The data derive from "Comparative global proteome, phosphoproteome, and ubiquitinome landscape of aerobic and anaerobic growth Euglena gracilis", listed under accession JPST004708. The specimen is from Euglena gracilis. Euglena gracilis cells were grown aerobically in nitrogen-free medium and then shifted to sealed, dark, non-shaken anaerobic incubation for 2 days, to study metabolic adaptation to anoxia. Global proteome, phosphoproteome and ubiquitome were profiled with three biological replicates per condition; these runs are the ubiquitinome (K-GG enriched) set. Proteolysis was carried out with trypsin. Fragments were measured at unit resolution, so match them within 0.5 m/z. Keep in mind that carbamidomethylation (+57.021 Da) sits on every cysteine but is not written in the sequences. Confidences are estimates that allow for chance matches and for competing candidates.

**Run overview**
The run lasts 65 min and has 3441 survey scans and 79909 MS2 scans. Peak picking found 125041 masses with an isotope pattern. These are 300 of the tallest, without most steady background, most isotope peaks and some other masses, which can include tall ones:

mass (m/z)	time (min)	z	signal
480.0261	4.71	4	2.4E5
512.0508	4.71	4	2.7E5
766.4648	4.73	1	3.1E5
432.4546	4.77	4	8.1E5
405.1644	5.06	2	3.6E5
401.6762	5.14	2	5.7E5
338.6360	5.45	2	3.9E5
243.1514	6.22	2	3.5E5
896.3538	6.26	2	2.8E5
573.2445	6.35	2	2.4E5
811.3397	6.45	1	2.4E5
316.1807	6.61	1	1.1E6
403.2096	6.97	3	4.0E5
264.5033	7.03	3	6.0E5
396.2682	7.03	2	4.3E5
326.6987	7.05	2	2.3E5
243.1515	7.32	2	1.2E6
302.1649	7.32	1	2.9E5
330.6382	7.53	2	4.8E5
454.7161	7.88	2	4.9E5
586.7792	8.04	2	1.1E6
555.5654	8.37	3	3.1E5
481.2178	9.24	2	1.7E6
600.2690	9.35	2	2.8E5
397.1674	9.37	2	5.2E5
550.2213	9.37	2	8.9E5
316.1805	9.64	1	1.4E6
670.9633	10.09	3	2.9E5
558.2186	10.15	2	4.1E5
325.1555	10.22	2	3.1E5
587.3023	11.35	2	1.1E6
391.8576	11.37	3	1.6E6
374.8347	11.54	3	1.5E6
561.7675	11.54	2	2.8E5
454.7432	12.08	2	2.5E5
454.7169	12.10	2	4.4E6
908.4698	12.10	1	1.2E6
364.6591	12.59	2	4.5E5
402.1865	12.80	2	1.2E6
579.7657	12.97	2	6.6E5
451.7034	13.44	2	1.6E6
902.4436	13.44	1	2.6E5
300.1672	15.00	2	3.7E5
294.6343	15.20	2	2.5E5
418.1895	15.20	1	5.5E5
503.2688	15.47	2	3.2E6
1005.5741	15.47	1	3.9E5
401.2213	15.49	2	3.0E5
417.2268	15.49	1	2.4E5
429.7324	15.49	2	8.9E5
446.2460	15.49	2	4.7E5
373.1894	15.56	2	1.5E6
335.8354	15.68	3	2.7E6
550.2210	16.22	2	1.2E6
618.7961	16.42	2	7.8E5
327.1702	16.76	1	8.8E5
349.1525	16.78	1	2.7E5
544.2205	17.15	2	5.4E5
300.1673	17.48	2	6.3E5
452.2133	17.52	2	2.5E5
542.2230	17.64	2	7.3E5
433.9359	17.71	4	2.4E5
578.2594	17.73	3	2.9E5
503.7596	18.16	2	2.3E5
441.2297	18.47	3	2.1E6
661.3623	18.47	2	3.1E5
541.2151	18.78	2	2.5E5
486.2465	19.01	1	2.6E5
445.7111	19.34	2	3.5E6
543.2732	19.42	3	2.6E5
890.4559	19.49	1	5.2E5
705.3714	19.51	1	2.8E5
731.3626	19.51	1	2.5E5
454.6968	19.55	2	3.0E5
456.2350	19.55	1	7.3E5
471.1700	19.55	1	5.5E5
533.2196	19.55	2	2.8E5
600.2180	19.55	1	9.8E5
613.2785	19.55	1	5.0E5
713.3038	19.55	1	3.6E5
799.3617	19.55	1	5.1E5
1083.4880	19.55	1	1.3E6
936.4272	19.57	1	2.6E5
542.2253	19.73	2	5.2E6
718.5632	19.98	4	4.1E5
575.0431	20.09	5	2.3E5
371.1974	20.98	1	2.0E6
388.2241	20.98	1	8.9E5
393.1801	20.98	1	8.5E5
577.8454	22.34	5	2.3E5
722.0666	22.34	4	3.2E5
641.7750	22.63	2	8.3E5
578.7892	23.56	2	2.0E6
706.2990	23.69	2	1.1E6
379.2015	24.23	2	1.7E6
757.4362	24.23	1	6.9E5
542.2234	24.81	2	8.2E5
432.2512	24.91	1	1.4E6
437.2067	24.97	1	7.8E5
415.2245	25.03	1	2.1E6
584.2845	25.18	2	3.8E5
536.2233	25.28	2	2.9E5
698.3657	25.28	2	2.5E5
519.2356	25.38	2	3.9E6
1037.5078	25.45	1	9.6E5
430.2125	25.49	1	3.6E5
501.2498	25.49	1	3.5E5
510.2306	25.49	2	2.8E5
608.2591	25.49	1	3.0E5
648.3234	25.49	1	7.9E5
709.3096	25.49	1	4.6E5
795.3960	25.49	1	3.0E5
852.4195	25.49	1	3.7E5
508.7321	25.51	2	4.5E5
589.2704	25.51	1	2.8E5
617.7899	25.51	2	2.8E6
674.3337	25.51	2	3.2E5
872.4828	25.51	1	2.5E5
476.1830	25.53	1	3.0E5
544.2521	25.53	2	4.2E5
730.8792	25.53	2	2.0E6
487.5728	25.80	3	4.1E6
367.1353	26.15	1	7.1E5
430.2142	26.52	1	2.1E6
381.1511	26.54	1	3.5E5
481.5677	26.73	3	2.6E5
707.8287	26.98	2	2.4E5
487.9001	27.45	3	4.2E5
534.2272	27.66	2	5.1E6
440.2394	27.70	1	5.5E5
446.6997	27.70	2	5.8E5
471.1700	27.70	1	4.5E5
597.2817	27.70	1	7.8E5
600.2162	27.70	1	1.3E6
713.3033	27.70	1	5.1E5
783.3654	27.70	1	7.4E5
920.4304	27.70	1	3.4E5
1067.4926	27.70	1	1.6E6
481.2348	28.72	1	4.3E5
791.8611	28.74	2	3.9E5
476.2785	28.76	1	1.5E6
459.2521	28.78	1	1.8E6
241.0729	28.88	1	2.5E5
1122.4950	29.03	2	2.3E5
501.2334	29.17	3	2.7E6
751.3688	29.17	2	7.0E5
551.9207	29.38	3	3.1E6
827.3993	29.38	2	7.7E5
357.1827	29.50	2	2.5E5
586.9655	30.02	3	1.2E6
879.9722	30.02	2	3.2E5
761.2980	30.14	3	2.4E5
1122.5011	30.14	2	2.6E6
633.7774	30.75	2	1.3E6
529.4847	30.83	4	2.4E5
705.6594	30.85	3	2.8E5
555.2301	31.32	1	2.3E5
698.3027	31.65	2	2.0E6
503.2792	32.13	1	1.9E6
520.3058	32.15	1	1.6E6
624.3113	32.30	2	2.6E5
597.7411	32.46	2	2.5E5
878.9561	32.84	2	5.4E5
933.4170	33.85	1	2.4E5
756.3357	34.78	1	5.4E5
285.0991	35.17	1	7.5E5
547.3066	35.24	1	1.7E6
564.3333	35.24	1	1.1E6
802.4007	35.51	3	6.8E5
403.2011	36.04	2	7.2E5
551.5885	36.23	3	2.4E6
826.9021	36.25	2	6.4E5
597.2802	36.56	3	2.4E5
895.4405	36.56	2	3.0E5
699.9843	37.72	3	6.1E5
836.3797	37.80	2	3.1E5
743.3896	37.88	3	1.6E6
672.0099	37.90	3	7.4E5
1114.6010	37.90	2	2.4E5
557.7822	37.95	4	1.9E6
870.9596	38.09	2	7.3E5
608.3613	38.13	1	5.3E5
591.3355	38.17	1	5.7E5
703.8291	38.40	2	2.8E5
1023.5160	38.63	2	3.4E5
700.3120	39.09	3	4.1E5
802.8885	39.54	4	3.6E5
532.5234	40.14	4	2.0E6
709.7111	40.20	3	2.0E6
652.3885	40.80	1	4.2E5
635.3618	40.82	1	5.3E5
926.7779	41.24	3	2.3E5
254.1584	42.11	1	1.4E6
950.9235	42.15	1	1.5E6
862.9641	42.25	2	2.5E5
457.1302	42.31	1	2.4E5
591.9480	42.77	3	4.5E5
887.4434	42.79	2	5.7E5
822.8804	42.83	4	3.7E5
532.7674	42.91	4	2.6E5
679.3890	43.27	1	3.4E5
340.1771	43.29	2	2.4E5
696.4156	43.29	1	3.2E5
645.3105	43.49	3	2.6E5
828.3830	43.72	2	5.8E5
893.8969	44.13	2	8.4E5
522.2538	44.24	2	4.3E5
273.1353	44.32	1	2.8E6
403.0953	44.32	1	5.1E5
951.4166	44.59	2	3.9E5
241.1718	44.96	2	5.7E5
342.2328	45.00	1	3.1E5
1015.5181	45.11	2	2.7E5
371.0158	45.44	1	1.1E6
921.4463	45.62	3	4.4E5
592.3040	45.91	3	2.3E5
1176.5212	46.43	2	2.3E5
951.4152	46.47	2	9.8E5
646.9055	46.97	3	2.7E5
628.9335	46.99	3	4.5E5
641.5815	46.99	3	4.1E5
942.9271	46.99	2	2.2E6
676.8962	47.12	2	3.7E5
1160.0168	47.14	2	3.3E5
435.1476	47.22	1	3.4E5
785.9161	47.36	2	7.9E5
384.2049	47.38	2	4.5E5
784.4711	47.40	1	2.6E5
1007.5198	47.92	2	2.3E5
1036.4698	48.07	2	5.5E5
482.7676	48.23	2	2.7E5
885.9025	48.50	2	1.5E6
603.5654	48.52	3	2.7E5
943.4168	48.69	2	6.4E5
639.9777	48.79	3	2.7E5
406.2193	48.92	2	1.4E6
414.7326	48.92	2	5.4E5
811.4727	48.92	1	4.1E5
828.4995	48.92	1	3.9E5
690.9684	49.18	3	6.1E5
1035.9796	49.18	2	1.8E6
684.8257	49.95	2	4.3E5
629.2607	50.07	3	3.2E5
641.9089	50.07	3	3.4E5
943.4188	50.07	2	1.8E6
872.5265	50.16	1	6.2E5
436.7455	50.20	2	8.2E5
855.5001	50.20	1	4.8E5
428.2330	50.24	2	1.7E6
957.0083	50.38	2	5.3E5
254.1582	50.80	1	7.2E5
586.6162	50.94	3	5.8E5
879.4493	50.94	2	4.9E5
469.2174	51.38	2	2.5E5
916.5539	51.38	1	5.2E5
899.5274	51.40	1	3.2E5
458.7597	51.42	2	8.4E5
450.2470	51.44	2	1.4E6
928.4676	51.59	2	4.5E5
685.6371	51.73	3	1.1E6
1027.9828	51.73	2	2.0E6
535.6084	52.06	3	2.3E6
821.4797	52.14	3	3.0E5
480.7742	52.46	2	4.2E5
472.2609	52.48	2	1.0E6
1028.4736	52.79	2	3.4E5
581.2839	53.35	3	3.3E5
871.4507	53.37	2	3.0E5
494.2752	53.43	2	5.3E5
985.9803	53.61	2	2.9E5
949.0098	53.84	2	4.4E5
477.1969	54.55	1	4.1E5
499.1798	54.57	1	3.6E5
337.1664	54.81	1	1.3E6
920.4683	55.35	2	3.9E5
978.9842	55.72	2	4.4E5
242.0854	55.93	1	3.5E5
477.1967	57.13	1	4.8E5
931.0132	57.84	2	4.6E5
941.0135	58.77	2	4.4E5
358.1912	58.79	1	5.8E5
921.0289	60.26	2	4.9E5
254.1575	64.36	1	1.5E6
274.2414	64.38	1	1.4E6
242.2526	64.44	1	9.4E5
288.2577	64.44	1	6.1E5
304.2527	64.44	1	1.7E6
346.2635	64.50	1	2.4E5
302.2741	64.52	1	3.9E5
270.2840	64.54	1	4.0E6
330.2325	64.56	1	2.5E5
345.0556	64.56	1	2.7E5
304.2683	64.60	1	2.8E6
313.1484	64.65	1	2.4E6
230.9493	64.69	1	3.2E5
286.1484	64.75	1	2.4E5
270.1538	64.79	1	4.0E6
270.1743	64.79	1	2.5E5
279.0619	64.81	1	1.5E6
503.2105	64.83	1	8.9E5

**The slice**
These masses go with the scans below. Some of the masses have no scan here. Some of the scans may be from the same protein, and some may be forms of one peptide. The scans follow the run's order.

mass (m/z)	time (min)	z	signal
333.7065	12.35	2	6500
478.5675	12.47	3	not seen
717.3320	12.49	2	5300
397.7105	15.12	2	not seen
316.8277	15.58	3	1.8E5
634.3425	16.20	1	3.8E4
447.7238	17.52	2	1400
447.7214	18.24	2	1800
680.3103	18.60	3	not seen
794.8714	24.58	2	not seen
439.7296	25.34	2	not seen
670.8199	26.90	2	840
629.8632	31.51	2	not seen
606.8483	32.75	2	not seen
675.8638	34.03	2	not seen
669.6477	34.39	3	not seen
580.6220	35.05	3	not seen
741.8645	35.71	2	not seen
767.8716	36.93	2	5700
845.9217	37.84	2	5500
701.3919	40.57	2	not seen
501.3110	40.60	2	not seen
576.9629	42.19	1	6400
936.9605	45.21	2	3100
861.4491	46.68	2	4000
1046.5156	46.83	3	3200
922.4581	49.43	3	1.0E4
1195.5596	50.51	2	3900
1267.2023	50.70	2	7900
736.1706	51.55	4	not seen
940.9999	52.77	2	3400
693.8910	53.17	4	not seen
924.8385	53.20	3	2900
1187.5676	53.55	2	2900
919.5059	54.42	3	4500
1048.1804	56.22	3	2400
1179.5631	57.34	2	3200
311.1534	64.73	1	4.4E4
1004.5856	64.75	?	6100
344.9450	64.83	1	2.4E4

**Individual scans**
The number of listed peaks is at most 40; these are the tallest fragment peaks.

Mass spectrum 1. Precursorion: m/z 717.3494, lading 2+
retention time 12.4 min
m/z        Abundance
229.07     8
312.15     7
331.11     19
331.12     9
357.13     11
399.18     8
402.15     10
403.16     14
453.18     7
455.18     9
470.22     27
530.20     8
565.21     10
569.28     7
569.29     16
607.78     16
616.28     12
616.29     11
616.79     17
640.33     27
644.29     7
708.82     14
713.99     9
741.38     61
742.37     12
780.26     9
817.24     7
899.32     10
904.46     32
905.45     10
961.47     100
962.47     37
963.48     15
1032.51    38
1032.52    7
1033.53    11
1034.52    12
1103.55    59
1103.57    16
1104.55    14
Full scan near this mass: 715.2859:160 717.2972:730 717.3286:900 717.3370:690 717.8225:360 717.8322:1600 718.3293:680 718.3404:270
Best candidate: MAQAAGYTAVASHR
Match probability: 99%
Other contenders: -
Ion assignments:
y2 312.15
b3 331.11
y3 399.18
b4 402.15
y4-NH3 453.18
b5-H2O 455.18
y4 470.22
b6 530.20
y5 569.29
y12++ 616.79
y6 640.33
y7 741.38
y7 M+1 742.37
y8 904.46
y8 M+1 905.45
y9 961.47
y9 M+1 962.47
y10 1032.51
y11 1103.55

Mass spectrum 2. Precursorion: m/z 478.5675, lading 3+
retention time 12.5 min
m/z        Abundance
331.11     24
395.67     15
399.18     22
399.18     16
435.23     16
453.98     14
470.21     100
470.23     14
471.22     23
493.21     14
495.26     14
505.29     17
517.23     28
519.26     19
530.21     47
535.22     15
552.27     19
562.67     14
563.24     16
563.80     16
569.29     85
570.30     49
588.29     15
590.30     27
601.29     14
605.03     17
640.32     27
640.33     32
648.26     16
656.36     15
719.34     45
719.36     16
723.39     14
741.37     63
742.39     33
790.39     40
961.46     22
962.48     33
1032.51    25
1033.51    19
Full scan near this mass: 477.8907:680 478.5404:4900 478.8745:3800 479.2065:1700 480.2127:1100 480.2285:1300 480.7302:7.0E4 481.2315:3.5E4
Same neutral mass as scan 1, in a different charge state and at about the same time. Recurring here: that scan's b6, y3, y4, y5, y6, y7, y9 and y10.
Best candidate: MAQAAGYTAVASHR
Match probability: 99%
Other contenders: -
Ion assignments:
b3 331.11
y3 399.18
y4 470.21
y10++ 517.23
b6 530.21
y11++ or y5-NH3 552.27
y5 569.29
y6 640.33
y7-H2O 723.39
y7 741.37
y7 M+1 742.39
y9 961.46
y10 1032.51
y10 M+1 1033.51

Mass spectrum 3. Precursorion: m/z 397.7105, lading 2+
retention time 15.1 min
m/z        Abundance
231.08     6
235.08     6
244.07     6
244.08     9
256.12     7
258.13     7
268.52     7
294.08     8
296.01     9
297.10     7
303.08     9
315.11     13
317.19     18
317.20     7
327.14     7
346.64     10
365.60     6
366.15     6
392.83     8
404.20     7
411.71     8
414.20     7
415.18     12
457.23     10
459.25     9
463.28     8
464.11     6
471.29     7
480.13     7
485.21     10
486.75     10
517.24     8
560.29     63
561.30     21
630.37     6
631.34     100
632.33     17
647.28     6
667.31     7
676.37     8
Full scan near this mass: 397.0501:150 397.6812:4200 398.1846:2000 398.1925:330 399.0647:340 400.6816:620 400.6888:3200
Best candidate: YAGWVAK
Match probability: 35%
Other contenders: -
Ion assignments:
b2 235.08
y3 317.19
y5 560.29
y5 M+1 561.30
b6-H2O 630.37
y6 631.34
y6 M+1 632.33

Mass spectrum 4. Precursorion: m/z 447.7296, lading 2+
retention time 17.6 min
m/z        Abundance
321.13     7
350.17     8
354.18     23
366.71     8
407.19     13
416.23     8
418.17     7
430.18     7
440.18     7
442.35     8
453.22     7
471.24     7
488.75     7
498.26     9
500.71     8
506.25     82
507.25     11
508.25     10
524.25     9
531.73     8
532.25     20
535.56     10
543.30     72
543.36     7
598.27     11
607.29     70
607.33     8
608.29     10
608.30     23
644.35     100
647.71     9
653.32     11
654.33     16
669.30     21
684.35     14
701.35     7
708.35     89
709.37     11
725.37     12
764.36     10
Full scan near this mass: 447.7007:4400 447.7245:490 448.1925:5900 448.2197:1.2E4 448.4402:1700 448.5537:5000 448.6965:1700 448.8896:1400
Best candidate: WTTAM[Oxidation]LR
Match probability: 95%
Other contenders: -
Ion assignments:
y3-NH3 418.17
y4 506.25
y4 M+1 507.25
y5 607.29
y6 708.35
y6 M+1 709.37

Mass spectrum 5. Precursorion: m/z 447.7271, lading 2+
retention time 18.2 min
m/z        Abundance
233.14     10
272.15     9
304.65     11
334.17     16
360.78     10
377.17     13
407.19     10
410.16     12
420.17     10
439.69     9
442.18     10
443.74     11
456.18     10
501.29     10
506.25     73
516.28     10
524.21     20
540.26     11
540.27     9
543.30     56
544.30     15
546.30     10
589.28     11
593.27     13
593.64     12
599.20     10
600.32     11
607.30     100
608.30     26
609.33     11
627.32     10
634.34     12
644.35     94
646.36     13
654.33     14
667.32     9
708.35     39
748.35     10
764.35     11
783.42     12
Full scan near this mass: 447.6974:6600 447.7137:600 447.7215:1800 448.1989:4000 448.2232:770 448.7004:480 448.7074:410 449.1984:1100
Same precursor as scan 4. Shared peaks include that scan's y4, y5 and y6.
Best candidate: WTTAM[Oxidation]LR
Match probability: 99%
Other contenders: -
Ion assignments:
b4-H2O 442.18
y4 506.25
b5-H2O or y5-H2O 589.28
y5 607.30
y5 M+1 608.30
y6 708.35

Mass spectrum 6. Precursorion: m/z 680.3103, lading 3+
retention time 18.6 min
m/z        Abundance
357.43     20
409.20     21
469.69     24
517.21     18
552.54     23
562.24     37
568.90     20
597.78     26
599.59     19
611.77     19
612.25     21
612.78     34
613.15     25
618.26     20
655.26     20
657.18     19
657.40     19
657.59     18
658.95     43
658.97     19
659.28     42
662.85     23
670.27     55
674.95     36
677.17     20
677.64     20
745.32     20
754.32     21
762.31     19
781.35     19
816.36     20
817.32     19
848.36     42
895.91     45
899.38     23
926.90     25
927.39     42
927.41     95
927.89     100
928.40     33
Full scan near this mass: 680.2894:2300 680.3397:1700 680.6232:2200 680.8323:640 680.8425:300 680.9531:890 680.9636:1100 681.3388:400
Best candidate: SVGTTAHHFANVM[Oxidation]FNSM[Oxidation]R
Match probability: 90%
Other contenders: -
Ion assignments:
y3 409.20
b9++ 469.69
b6 517.21
b11++ 562.24
y15+++ 599.59
b12++ 611.77
y5 670.27
y12++ 762.31
b15++ 816.36
y14++ 848.36
y7-NH3 899.38
y16++ 927.41

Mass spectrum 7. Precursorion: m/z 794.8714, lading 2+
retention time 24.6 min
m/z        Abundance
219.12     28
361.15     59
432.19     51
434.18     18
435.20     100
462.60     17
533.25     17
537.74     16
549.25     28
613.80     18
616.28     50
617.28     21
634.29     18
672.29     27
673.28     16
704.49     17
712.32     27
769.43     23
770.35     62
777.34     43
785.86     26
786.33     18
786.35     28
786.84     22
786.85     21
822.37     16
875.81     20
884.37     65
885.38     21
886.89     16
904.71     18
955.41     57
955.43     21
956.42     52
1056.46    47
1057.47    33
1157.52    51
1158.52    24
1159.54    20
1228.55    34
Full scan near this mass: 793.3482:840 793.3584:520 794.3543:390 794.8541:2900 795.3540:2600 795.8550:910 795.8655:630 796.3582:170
Best candidate: FVNATTADGYNPYR
Match probability: 99%
Other contenders: -
Ion assignments:
a2 219.12
b3 361.15
b4 432.19
y3 435.20
b5 533.25
y4 549.25
b6-H2O 616.28
b6 634.29
y12++ 672.29
y5 712.32
y6 769.43
precursor-H2O++ 785.86
y7 884.37
y7 M+1 885.38
y8 955.41
y9 1056.46
y9 M+1 1057.47
y10 1157.52
y10 M+1 1158.52
y11 1228.55

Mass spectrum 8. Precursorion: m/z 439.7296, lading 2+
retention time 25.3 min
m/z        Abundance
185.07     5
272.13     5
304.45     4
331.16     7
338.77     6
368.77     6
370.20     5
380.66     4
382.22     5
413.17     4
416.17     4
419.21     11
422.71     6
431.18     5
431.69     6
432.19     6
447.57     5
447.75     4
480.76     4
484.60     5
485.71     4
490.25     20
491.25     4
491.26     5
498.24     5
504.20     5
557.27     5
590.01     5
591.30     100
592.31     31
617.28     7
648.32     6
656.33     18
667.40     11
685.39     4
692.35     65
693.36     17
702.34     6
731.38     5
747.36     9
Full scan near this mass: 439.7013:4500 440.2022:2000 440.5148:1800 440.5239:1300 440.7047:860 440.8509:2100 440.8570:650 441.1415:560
Against scan 5, this peptide measures about 16.00 Da lighter. Shifted by that mass: that scan's y4 to 490.25, y5 to 591.30, y6 to 692.35.
Best candidate: WTTAMLR
Match probability: 99%
Other contenders: -
Ion assignments:
y3 419.21
a4 432.19
y4 490.25
y4 M+1 491.25
y5 591.30
y5 M+1 592.31
y6 692.35
y6 M+1 693.36

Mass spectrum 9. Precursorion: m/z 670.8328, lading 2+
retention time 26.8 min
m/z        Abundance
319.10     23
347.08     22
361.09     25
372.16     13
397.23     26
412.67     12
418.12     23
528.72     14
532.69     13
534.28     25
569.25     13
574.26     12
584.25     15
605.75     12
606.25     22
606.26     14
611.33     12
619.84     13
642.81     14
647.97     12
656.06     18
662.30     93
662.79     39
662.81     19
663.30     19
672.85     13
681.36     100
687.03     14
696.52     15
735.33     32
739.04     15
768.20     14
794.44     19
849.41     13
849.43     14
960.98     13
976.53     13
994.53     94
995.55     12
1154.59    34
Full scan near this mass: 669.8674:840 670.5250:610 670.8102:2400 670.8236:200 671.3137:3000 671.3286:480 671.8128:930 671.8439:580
Best candidate: WCAEIFHHLK
Match probability: 99%
Other contenders: -
Ion assignments:
a2 319.10
b2 347.08
y3 397.23
b3 418.12
y4 534.28
precursor-NH3++ 662.79
y5 681.36
y6 794.44
y8-H2O 976.53
y8 994.53
y8 M+1 995.55
y9 1154.59

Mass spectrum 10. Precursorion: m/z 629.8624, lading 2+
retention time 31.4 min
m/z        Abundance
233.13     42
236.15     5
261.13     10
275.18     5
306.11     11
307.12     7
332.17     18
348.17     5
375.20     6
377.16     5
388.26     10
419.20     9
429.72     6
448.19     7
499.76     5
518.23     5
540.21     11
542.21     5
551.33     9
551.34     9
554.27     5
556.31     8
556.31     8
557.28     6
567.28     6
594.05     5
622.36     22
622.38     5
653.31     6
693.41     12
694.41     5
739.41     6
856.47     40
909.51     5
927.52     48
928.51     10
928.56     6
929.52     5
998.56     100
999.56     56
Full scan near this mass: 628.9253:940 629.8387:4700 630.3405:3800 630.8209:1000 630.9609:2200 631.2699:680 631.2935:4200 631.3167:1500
Best candidate: FIAAYAAYLKK
Match probability: 99%
Other contenders: -
Ion assignments:
a2 233.13
b2 261.13
y2 275.18
b3 332.17
a4 375.20
y3 388.26
y9++ 499.76
y4 551.33
y10++ 556.31
y5 622.36
y6 693.41
y6 M+1 694.41
y7 856.47
y8-H2O 909.51
y8 927.52
y8 M+1 928.51
y9 998.56
y9 M+1 999.56

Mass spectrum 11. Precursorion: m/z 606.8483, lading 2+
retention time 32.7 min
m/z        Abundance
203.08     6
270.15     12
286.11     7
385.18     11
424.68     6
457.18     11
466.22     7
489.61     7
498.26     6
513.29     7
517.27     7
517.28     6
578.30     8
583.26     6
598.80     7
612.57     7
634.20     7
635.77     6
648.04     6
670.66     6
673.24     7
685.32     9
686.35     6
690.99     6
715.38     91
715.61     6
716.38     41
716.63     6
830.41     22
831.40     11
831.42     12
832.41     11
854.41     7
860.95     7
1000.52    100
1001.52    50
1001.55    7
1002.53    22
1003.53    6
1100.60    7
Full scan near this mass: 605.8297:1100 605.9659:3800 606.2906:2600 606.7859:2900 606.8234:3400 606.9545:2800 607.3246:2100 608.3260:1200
Best candidate: LVGLDPTEQLK
Match probability: 99%
Other contenders: -
Ion assignments:
b3 270.15
b5 498.26
y4 517.27
y6 715.38
y7 830.41
y7 M+1 831.40
y9 1000.52
y9 M+1 1001.52

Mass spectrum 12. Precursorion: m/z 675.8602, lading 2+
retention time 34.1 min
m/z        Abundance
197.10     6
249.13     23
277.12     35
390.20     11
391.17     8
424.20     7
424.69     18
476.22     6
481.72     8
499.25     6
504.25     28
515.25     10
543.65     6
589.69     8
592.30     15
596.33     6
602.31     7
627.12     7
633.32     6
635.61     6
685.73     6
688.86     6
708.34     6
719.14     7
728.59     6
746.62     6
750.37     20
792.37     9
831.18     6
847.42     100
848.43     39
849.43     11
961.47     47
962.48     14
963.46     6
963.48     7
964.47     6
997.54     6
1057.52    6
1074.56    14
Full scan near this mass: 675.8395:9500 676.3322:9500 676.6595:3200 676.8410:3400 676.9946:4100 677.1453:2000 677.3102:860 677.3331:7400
Best candidate: IYINPGTGVGGFR
Match probability: 90%
Other contenders: -
Ion assignments:
a2 249.13
b2 277.12
b3 390.20
y9++ 424.69
a4 476.22
b4 504.25
y6 592.30
y8 750.37
y9 847.42
y9 M+1 848.43
y10 961.47
y10 M+1 962.48
y11-NH3 1057.52
y11 1074.56

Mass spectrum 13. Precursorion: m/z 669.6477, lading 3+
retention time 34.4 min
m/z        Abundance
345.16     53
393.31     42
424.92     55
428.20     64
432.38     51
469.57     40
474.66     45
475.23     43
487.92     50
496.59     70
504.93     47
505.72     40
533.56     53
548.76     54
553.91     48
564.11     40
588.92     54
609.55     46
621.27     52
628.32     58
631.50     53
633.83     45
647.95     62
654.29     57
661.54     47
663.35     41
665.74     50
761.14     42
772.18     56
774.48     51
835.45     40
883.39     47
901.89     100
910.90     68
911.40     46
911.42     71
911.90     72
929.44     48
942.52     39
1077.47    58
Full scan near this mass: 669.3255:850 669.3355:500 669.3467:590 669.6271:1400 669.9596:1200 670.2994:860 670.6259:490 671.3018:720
Compared with scan 6, the neutral mass is about 31.99 Da lighter. Recurring here: that scan's b9++. Shifted by that mass, divided by the ion's charge: that scan's y15+++ to 588.92, y16++ to 911.42.
Best candidate: SVGTTAHHFANVMFNSMR
Match probability: 90%
Other contenders: -
Ion assignments:
b4 345.16
y3 393.31
b9++ 469.57
y15+++ 588.92
y5 or b7 654.29
y16++ 911.42

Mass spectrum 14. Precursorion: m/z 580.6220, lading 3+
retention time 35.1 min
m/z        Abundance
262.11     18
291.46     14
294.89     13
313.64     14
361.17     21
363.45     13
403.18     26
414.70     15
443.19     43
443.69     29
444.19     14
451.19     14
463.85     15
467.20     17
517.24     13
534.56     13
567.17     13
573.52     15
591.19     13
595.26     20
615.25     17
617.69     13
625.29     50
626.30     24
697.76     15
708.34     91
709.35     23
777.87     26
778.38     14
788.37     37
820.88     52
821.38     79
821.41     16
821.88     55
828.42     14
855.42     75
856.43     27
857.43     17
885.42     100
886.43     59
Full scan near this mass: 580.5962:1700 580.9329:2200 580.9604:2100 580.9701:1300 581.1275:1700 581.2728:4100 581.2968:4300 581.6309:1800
Best candidate: VSAEHALFPYYTVDK
Match probability: 99%
Other contenders: -
Ion assignments:
y2 262.11
y3 361.17
y7++ 443.19
y8++ 517.24
y9++ 573.52
b6 595.26
y5 625.29
y5 M+1 626.30
b7 708.34
b7 M+1 709.35
y13++ 777.87
y6 788.37
y14++ 821.38
b8 855.42
b8 M+1 856.43
y7 885.42
y7 M+1 886.43

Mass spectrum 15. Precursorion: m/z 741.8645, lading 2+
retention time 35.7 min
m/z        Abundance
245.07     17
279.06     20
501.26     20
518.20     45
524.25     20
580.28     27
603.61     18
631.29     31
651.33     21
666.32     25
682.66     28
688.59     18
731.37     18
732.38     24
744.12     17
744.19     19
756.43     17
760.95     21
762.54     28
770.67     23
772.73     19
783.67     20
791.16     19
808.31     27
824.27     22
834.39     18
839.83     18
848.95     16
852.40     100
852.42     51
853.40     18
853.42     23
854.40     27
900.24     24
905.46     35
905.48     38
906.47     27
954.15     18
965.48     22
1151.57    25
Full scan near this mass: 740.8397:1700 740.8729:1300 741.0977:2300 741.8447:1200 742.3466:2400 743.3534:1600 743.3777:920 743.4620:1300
Best candidate: AM[Oxidation]LDALGEAASVYR
Match probability: 90%
Other contenders: -
Ion assignments:
b5 518.20
y4 524.25
b6 631.29
y6 666.32
y8-H2O 834.39
y8 852.40
y9 965.48
y11 1151.57

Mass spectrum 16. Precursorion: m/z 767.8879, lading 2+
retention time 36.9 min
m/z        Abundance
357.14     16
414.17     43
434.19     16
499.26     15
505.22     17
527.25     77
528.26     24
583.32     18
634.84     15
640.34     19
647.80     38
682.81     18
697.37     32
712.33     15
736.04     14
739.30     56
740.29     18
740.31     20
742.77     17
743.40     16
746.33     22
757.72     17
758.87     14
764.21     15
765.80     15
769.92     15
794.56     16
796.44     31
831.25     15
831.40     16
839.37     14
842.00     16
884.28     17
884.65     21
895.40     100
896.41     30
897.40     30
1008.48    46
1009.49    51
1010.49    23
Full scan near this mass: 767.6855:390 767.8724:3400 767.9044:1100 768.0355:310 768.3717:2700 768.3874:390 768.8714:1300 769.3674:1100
Best candidate: IGAN[Deamidated]GILGVSM[Oxidation]AVCR
Match probability: 95%
Other contenders: -
Ion assignments:
b4 357.14
b5 414.17
y3 434.19
a6 499.26
y4 505.22
b6 527.25
b6 M+1 528.26
b7 640.34
y12++ 647.80
y13++ 682.81
b8 697.37
y6 739.30
y6 M+1 740.29
b9 796.44
y8 895.40
y8 M+1 896.41
y9 1008.48

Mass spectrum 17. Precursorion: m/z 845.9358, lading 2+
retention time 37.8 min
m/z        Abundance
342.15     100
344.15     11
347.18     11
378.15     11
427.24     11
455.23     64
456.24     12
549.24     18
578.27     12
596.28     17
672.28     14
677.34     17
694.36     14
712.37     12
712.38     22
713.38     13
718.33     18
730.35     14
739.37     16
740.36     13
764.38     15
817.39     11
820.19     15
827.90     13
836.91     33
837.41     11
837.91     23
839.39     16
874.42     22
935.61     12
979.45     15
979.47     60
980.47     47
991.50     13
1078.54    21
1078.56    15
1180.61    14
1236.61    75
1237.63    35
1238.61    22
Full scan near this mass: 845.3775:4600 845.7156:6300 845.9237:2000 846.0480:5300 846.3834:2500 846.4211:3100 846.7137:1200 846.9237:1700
Best candidate: VNQIGTVSETLECIK
Match probability: 90%
Other contenders: -
Ion assignments:
b3 342.15
a4 427.24
b4 455.23
b4 M+1 456.24
y4 549.24
b6-NH3 596.28
b7-H2O 694.36
b7 712.38
b7 M+1 713.38
y13++ 739.37
precursor-H2O++ 836.91
y7-H2O 874.42
y8 979.47
y8 M+1 980.47
y9 1078.54
y11 1236.61
y11 M+1 1237.63

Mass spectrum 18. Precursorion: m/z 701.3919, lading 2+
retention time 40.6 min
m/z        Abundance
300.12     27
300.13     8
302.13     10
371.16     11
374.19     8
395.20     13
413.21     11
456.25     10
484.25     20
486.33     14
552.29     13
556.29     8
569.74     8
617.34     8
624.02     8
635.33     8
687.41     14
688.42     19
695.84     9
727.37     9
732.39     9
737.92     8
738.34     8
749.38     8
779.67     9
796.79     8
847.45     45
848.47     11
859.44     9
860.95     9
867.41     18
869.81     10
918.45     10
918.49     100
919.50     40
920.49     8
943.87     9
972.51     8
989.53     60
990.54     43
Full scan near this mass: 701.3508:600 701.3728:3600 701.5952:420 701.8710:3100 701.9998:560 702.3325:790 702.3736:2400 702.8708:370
Best candidate: GIELAACNSILIK
Match probability: 99%
Other contenders: -
Ion assignments:
b3 300.12
b4-H2O 395.20
b4 413.21
a5 456.25
b5 484.25
y4 486.33
y6 687.41
y7 847.45
y7 M+1 848.47
y8 918.49
y8 M+1 919.50
y9-NH3 972.51
y9 989.53
y9 M+1 990.54

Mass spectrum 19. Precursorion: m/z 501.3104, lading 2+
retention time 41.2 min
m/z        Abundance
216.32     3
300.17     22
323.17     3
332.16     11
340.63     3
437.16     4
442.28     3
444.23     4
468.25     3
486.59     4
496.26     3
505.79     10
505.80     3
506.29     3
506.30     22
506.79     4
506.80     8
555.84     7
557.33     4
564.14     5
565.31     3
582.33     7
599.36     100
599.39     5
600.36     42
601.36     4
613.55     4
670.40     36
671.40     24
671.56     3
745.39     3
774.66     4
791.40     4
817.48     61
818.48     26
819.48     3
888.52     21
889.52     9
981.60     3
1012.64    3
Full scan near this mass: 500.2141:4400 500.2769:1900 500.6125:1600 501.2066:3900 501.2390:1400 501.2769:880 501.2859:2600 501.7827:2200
Best candidate: LAFAPTILR
Match probability: 99%
Other contenders: -
Ion assignments:
y5++ 300.17
b3 332.16
y5-NH3 582.33
y5 599.36
b6 601.36
y6 670.40
y7 817.48
y7 M+1 818.48
y8 888.52
y8 M+1 889.52

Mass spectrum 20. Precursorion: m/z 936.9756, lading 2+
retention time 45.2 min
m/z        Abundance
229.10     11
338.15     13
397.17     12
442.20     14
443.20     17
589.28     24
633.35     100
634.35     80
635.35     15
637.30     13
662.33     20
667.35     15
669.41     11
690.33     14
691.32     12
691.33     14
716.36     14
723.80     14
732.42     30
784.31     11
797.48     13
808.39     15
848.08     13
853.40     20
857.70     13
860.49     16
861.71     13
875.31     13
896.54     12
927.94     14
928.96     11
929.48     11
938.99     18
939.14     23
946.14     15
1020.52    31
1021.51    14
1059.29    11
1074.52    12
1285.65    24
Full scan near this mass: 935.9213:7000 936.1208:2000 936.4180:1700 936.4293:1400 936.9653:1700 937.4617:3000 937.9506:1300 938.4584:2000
Best candidate: AGELAFTYCQVPVVYR
Match probability: 99%
Other contenders: -
Ion assignments:
y2 338.15
b5 442.20
b6 589.28
y5 633.35
a7 662.33
b7 690.33
y11++ 716.36
y6 732.42
y13++ 808.39
b8 853.40
y7 860.49
precursor-H2O++ 927.94
y8 1020.52
y8 M+1 1021.51

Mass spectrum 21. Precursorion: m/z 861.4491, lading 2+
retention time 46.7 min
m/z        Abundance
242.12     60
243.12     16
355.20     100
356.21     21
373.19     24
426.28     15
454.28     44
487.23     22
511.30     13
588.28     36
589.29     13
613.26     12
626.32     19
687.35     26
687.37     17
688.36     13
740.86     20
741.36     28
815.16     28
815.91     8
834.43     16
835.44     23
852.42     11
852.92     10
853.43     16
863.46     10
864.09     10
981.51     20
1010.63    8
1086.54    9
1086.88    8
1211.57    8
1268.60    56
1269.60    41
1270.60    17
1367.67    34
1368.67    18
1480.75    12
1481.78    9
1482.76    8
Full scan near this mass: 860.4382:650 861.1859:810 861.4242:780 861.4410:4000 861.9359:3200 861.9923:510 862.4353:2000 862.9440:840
Best candidate: IQIVGDDFFVTNPTR
Match probability: 99%
Other contenders: -
Ion assignments:
b2 242.12
b3 355.20
y3 373.19
a4 426.28
b4 454.28
y4 487.23
b5 511.30
y5 588.28
y5 M+1 589.29
b6 626.32
y6 687.35
y13++ 740.86
b7 741.36
y7 834.43
precursor-H2O++ 852.42
precursor-NH3++ 853.43
y8 981.51
y10 1211.57
y11 1268.60
y11 M+1 1269.60
y12 1367.67
y12 M+1 1368.67
y13 1480.75
y13 M+1 1481.78

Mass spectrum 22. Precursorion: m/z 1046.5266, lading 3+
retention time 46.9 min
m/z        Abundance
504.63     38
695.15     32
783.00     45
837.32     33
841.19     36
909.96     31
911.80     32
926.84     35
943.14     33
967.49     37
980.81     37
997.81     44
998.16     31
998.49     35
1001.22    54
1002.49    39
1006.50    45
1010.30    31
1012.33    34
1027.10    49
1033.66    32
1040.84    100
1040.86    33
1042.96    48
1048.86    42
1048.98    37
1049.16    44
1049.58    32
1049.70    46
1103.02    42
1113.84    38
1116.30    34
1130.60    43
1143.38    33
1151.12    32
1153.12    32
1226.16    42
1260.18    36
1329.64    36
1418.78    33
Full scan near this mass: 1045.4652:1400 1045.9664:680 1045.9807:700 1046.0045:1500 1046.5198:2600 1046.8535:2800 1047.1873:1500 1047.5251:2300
Best candidate: SGETEDAFIADLAVGTAAGQIKTGSLSRTDR
Match probability: 60%
Other contenders: -
Ion assignments:
b8 837.32
y18++ 909.96
precursor-H2O+++ 1040.84
y23++ 1151.12
y25++ 1260.18
y13 1418.78

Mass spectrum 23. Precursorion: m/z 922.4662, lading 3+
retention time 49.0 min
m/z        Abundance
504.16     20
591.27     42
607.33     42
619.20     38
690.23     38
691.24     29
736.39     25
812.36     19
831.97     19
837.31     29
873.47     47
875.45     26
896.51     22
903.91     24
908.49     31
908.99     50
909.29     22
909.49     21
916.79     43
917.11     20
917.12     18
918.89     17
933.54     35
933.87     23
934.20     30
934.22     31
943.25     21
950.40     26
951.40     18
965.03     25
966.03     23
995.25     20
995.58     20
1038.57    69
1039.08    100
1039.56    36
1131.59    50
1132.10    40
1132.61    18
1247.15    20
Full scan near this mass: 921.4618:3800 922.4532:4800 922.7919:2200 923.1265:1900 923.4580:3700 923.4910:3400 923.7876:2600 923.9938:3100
Best candidate: SGETEDAFIADLAVGTAAGQIKTGSLSR
Match probability: 90%
Other contenders: -
Ion assignments:
b5 504.16
b6 619.20
b7 690.23
b8 837.31
y18++ 873.47
y19++ 908.99
precursor-H2O+++ 916.79
b9 950.40
b9 M+1 951.40
y20++ 965.03
y21++ 1039.08
y23++ 1131.59
y25++ 1247.15

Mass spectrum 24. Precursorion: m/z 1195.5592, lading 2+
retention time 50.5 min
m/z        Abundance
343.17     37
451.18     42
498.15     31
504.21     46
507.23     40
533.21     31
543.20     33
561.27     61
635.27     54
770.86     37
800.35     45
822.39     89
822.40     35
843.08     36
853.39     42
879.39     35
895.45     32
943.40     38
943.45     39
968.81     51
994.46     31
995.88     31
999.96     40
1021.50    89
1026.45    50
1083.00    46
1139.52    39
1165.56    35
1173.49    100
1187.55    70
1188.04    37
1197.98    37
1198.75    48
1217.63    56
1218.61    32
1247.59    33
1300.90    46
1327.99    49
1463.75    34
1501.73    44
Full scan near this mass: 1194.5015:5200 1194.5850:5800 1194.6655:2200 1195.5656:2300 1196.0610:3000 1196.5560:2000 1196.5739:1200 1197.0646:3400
Best candidate: IDFQEFM[Oxidation]VM[Oxidation]PVGAANFSEGLR
Match probability: 90%
Other contenders: -
Ion assignments:
b4 504.21
y5 561.27
y7 822.39
y16++ 879.39
y10 1021.50
b8 1026.45
y20++ 1139.52
b9 1173.49
y12 1217.63
y12 M+1 1218.61
y14 1463.75

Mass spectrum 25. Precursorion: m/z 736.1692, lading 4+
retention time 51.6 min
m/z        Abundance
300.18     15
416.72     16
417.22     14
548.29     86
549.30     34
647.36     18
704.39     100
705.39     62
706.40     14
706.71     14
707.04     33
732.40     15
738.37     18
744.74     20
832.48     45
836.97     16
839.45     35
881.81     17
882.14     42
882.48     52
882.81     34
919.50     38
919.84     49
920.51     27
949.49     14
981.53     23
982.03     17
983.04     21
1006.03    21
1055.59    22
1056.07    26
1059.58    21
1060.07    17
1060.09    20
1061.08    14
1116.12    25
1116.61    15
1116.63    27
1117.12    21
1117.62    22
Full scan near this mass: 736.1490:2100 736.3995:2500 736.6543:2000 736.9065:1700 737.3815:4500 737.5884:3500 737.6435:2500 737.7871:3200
Best candidate: GKIGANGILGVSMAVCRAAALVKGVPLYR
Match probability: 99%
Other contenders: -
Ion assignments:
y7++ 416.72
y4 548.29
y4 M+1 549.30
y5 647.36
y6 704.39
y20+++ 707.04
y21+++ 744.74
y7 832.48
y15++ 836.97
y24+++ 839.45
y26+++ 882.14
y27+++ 919.84
b20++ 949.49
y18++ 981.53
b21++ 1006.03
b22++ 1056.07
y20++ 1059.58
y21++ 1116.12

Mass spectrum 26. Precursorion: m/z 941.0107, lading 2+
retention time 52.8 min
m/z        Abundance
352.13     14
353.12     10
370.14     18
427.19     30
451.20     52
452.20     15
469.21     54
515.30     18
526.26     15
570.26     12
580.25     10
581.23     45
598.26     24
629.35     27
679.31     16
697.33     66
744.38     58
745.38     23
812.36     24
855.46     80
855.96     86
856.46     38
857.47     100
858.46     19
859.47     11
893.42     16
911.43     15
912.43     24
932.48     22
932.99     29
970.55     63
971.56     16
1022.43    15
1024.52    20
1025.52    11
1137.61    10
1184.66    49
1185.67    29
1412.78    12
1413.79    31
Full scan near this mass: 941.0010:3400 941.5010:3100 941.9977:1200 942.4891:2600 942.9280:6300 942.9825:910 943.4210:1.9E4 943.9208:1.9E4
Best candidate: GNPTVEVDVILDNGLLGR
Match probability: 99%
Other contenders: -
Ion assignments:
b4-H2O 352.13
b4 370.14
b5-H2O 451.20
b5 469.21
y5 515.30
y10-H2O++ 526.26
a6 570.26
b6-H2O 580.25
b6-NH3 581.23
b6 598.26
y6 629.35
b7-H2O 679.31
b7 697.33
y7 744.38
y7 M+1 745.38
b8 812.36
y16++ 855.96
y8 857.47
y8 M+1 858.46
b9-H2O 893.42
b9 911.43
y17++ 912.43
precursor-NH3++ 932.99
y9 970.55
y9 M+1 971.56
b10 1024.52
b10 M+1 1025.52
b11 1137.61
y11 1184.66
y11 M+1 1185.67
y13 1412.78

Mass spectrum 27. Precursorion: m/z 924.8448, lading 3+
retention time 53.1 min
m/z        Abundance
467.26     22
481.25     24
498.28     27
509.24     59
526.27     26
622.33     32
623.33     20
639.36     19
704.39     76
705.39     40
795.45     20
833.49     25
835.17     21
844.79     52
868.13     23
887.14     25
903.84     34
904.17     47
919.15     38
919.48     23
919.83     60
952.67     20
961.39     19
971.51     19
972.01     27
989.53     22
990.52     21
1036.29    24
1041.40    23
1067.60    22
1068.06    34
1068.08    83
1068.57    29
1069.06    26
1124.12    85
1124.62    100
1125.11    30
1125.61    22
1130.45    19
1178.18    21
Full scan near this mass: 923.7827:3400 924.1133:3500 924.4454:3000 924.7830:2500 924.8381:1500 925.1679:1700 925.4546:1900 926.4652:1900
Best candidate: IGANGILGVSM[Oxidation]AVCRAAALVKGVPLYR
Match probability: 60%
Other contenders: -
Ion assignments:
a6 498.28
b6-NH3 509.24
b6 526.27
b7-NH3 622.33
b7 639.36
y6 704.39
y6 M+1 705.39
b9 795.45
y24+++ 844.79
precursor-H2O+++ 919.15
b20++ 971.51
y18++ 989.53
y20++ 1068.08
y21++ 1124.62

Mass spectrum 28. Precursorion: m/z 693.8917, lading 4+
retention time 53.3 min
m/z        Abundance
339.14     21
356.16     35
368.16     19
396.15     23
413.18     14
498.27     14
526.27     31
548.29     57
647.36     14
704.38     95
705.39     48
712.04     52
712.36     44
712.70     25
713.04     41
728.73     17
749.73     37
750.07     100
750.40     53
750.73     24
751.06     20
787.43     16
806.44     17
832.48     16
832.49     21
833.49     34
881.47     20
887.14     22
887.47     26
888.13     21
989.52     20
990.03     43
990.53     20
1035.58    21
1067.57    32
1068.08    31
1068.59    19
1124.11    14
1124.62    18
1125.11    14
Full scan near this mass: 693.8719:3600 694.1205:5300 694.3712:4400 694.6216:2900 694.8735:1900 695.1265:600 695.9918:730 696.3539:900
Relative to scan 25, the neutral mass is about 169.11 Da lighter. Recurring here: that scan's y4, y5, y6 and y7.
Best candidate: IGANGILGVSM[Oxidation]AVCRAAALVKGVPLYR
Match probability: 90%
Other contenders: -
Ion assignments:
b4-NH3 339.14
b4 356.16
b5-NH3 396.15
b5 413.18
a6 498.27
b6 526.27
y4 548.29
y5 647.36
y6 704.38
y6 M+1 705.39
y20+++ 712.04
y21+++ 750.07
y14++ or y22+++ 787.43
y23+++ or b25-H2O+++ 806.44
y7 832.49
y26+++ 887.47
y18++ 990.03
y20++ 1067.57
y21++ 1124.62

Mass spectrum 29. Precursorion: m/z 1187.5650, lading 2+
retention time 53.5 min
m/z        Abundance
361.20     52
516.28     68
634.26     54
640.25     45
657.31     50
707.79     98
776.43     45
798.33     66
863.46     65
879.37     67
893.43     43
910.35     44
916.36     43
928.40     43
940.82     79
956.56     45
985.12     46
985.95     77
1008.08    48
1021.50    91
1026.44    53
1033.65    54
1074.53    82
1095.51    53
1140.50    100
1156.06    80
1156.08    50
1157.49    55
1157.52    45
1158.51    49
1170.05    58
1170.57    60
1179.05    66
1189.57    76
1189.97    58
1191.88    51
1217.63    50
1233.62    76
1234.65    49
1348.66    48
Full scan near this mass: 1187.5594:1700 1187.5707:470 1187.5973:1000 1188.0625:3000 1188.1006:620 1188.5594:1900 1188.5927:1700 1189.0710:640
Compared with scan 24, this peptide measures about 15.99 Da lighter. Shared peaks include that scan's b8, y10 and y12. Shifted by that mass: scan 24's b9 to 1157.49.
Best candidate: IDFQEFM[Oxidation]VMPVGAANFSEGLR
Match probability: 90%
Other contenders: -
Ion assignments:
y8 893.43
b7-NH3 910.35
y10 1021.50
b8 1026.44
b9-NH3 1140.50
b9 1157.49
y12 1217.63
y13 1348.66

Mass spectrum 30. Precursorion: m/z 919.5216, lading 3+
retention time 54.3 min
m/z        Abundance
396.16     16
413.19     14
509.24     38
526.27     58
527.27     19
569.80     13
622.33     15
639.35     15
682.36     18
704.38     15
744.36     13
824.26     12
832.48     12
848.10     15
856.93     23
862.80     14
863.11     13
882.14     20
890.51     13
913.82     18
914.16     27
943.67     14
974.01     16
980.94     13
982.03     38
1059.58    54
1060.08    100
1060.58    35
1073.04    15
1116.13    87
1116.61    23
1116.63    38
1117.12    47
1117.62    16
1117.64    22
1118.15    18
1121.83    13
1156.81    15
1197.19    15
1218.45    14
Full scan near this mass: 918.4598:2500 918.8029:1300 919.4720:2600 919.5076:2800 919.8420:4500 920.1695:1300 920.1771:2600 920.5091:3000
Compared with scan 28, the neutral mass is about 15.99 Da lighter. Recurring here: scan 28's b5, b6, y6 and y7. Shifted by that mass, divided by the ion's charge: that scan's y18++ to 982.03.
Best candidate: IGANGILGVSMAVCRAAALVKGVPLYR
Match probability: 90%
Other contenders: -
Ion assignments:
b5-NH3 396.16
b5 413.19
b6-NH3 509.24
b6 526.27
b6 M+1 527.27
b7-NH3 622.33
b7 639.35
y6 704.38
y7 832.48
b18-H2O++ 848.10
b18++ 856.93
y25+++ 863.11
y18++ 982.03
y20++ 1060.08
y21++ 1116.13

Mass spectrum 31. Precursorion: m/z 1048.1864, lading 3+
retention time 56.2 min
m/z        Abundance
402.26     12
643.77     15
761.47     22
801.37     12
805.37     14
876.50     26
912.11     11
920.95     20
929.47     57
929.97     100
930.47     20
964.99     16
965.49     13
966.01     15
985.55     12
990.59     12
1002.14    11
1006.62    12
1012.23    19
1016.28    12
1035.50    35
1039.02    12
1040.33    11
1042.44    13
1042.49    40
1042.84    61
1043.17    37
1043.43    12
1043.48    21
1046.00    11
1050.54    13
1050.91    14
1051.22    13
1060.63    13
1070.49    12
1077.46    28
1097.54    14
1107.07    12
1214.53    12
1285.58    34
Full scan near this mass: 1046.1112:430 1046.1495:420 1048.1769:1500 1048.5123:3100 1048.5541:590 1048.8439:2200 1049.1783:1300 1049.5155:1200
Best candidate: AGHVTSVGDEGGFAPNLDNDEALDFVIAAIK
Match probability: 90%
Other contenders: -
Ion assignments:
y4 402.26
y7 761.47
b17++ 805.37
y8 876.50
y17++ 929.97
y18++ 964.99
y19++ 1039.02
y10 1060.63
b22++ 1077.46
b13 1214.53
b14 1285.58

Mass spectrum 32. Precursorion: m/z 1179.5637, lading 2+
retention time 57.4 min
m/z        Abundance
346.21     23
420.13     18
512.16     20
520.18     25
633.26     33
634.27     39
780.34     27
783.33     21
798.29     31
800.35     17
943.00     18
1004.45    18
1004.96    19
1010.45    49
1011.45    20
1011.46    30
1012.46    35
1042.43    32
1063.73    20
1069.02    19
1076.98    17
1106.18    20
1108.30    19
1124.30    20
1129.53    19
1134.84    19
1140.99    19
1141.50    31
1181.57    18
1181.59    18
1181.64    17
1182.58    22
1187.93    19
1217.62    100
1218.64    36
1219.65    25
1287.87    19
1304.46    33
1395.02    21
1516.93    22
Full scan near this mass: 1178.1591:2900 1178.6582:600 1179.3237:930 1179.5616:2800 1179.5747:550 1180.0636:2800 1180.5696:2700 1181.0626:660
Against scan 29, the neutral mass is about 16.00 Da lighter. Shared peaks include that scan's y12. Moved by the same mass: scan 29's b8 to 1010.45, b9 to 1141.50.
Best candidate: IDFQEFMVMPVGAANFSEGLR
Match probability: 90%
Other contenders: -
Ion assignments:
b5 633.26
b6 780.34
y10-NH3 1004.45
b8 1010.45
b8 M+1 1011.45
b9 1141.50
y12 1217.62
y12 M+1 1218.64

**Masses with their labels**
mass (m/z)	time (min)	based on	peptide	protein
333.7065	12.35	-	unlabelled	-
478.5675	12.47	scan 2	MAQAAGYTAVASHR	eno02
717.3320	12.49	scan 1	MAQAAGYTAVASHR	eno02
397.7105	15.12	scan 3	YAGWVAK (only a guess)	eno02, if the peptide is right
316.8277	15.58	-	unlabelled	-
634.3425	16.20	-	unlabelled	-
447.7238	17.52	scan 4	WTTAM[Oxidation]LR	eno02
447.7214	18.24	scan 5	WTTAM[Oxidation]LR	eno02
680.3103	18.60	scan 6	SVGTTAHHFANVM[Oxidation]FNSM[Oxidation]R	Beta-1,3-glucan phosphorylase (A0A8D4WWT7)
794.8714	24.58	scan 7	FVNATTADGYNPYR	Beta-1,3-glucan phosphorylase (A0A8D4WWT7)
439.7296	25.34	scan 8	WTTAMLR	eno02
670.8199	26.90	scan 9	WCAEIFHHLK	eno02
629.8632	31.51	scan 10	FIAAYAAYLKK	40S small subunit ribosomal protein eS19 (A0A7L5NZT1)
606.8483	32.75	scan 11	LVGLDPTEQLK	eno02
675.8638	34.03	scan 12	IYINPGTGVGGFR	40S small subunit ribosomal protein eS19 (A0A7L5NZT1)
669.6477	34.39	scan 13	SVGTTAHHFANVMFNSMR	Beta-1,3-glucan phosphorylase (A0A8D4WWT7)
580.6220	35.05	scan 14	VSAEHALFPYYTVDK	Beta-1,3-glucan phosphorylase (A0A8D4WWT7)
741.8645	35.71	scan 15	AM[Oxidation]LDALGEAASVYR	Beta-1,3-glucan phosphorylase (A0A8D4WWT7)
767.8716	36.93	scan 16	IGAN[Deamidated]GILGVSM[Oxidation]AVCR	eno02
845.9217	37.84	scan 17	VNQIGTVSETLECIK	eno02
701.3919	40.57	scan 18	GIELAACNSILIK	eno02
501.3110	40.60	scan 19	LAFAPTILR	Beta-1,3-glucan phosphorylase (A0A8D4WWT7)
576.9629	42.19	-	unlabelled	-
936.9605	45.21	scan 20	AGELAFTYCQVPVVYR	Beta-1,3-glucan phosphorylase (A0A8D4WWT7)
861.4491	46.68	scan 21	IQIVGDDFFVTNPTR	eno02
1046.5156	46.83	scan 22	SGETEDAFIADLAVGTAAGQIKTGSLSRTDR (uncertain)	eno02, if the peptide is right
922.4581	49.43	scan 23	SGETEDAFIADLAVGTAAGQIKTGSLSR	eno02
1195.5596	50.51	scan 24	IDFQEFM[Oxidation]VM[Oxidation]PVGAANFSEGLR	eno02
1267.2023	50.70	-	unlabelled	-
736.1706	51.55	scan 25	GKIGANGILGVSMAVCRAAALVKGVPLYR	eno02
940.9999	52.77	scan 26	GNPTVEVDVILDNGLLGR	eno02
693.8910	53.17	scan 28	IGANGILGVSM[Oxidation]AVCRAAALVKGVPLYR	eno02
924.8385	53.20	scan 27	IGANGILGVSM[Oxidation]AVCRAAALVKGVPLYR (uncertain)	eno02, if the peptide is right
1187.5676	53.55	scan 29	IDFQEFM[Oxidation]VMPVGAANFSEGLR	eno02
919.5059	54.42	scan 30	IGANGILGVSMAVCRAAALVKGVPLYR	eno02
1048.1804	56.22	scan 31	AGHVTSVGDEGGFAPNLDNDEALDFVIAAIK	eno02
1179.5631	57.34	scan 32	IDFQEFMVMPVGAANFSEGLR	eno02
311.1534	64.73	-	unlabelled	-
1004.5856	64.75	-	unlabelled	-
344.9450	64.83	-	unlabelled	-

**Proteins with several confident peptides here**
- Scans 1, 2, 4, 5, 8, 9, 11, 16, 17, 18, 21, 23, 24, 25, 26, 28, 29, 30, 31 and 32: 14 peptides of phosphopyruvate hydratase (eno02, Q9LEK7, Euglena gracilis). These scans cover residues 17-34, 79-89, 104-132, 163-193, 199-229, 314-328, 332-401 and 424-430 of its 431 residues. Scans 3, 22 and 27 may belong here too.
- Scans 6, 7, 13, 14, 15, 19 and 20: 6 peptides of Beta-1,3-glucan phosphorylase (P1, A0A8D4WWT7, Euglena gracilis). These scans cover residues 70-84, 352-369, 497-510, 727-740, 1048-1056 and 1083-1098 of its 1150 residues.
- Scans 10 and 12: 2 peptides of 40S small subunit ribosomal protein eS19 (A0A7L5NZT1, Euglena gracilis). These scans cover residues 17-27 and 67-79 of its 148 residues.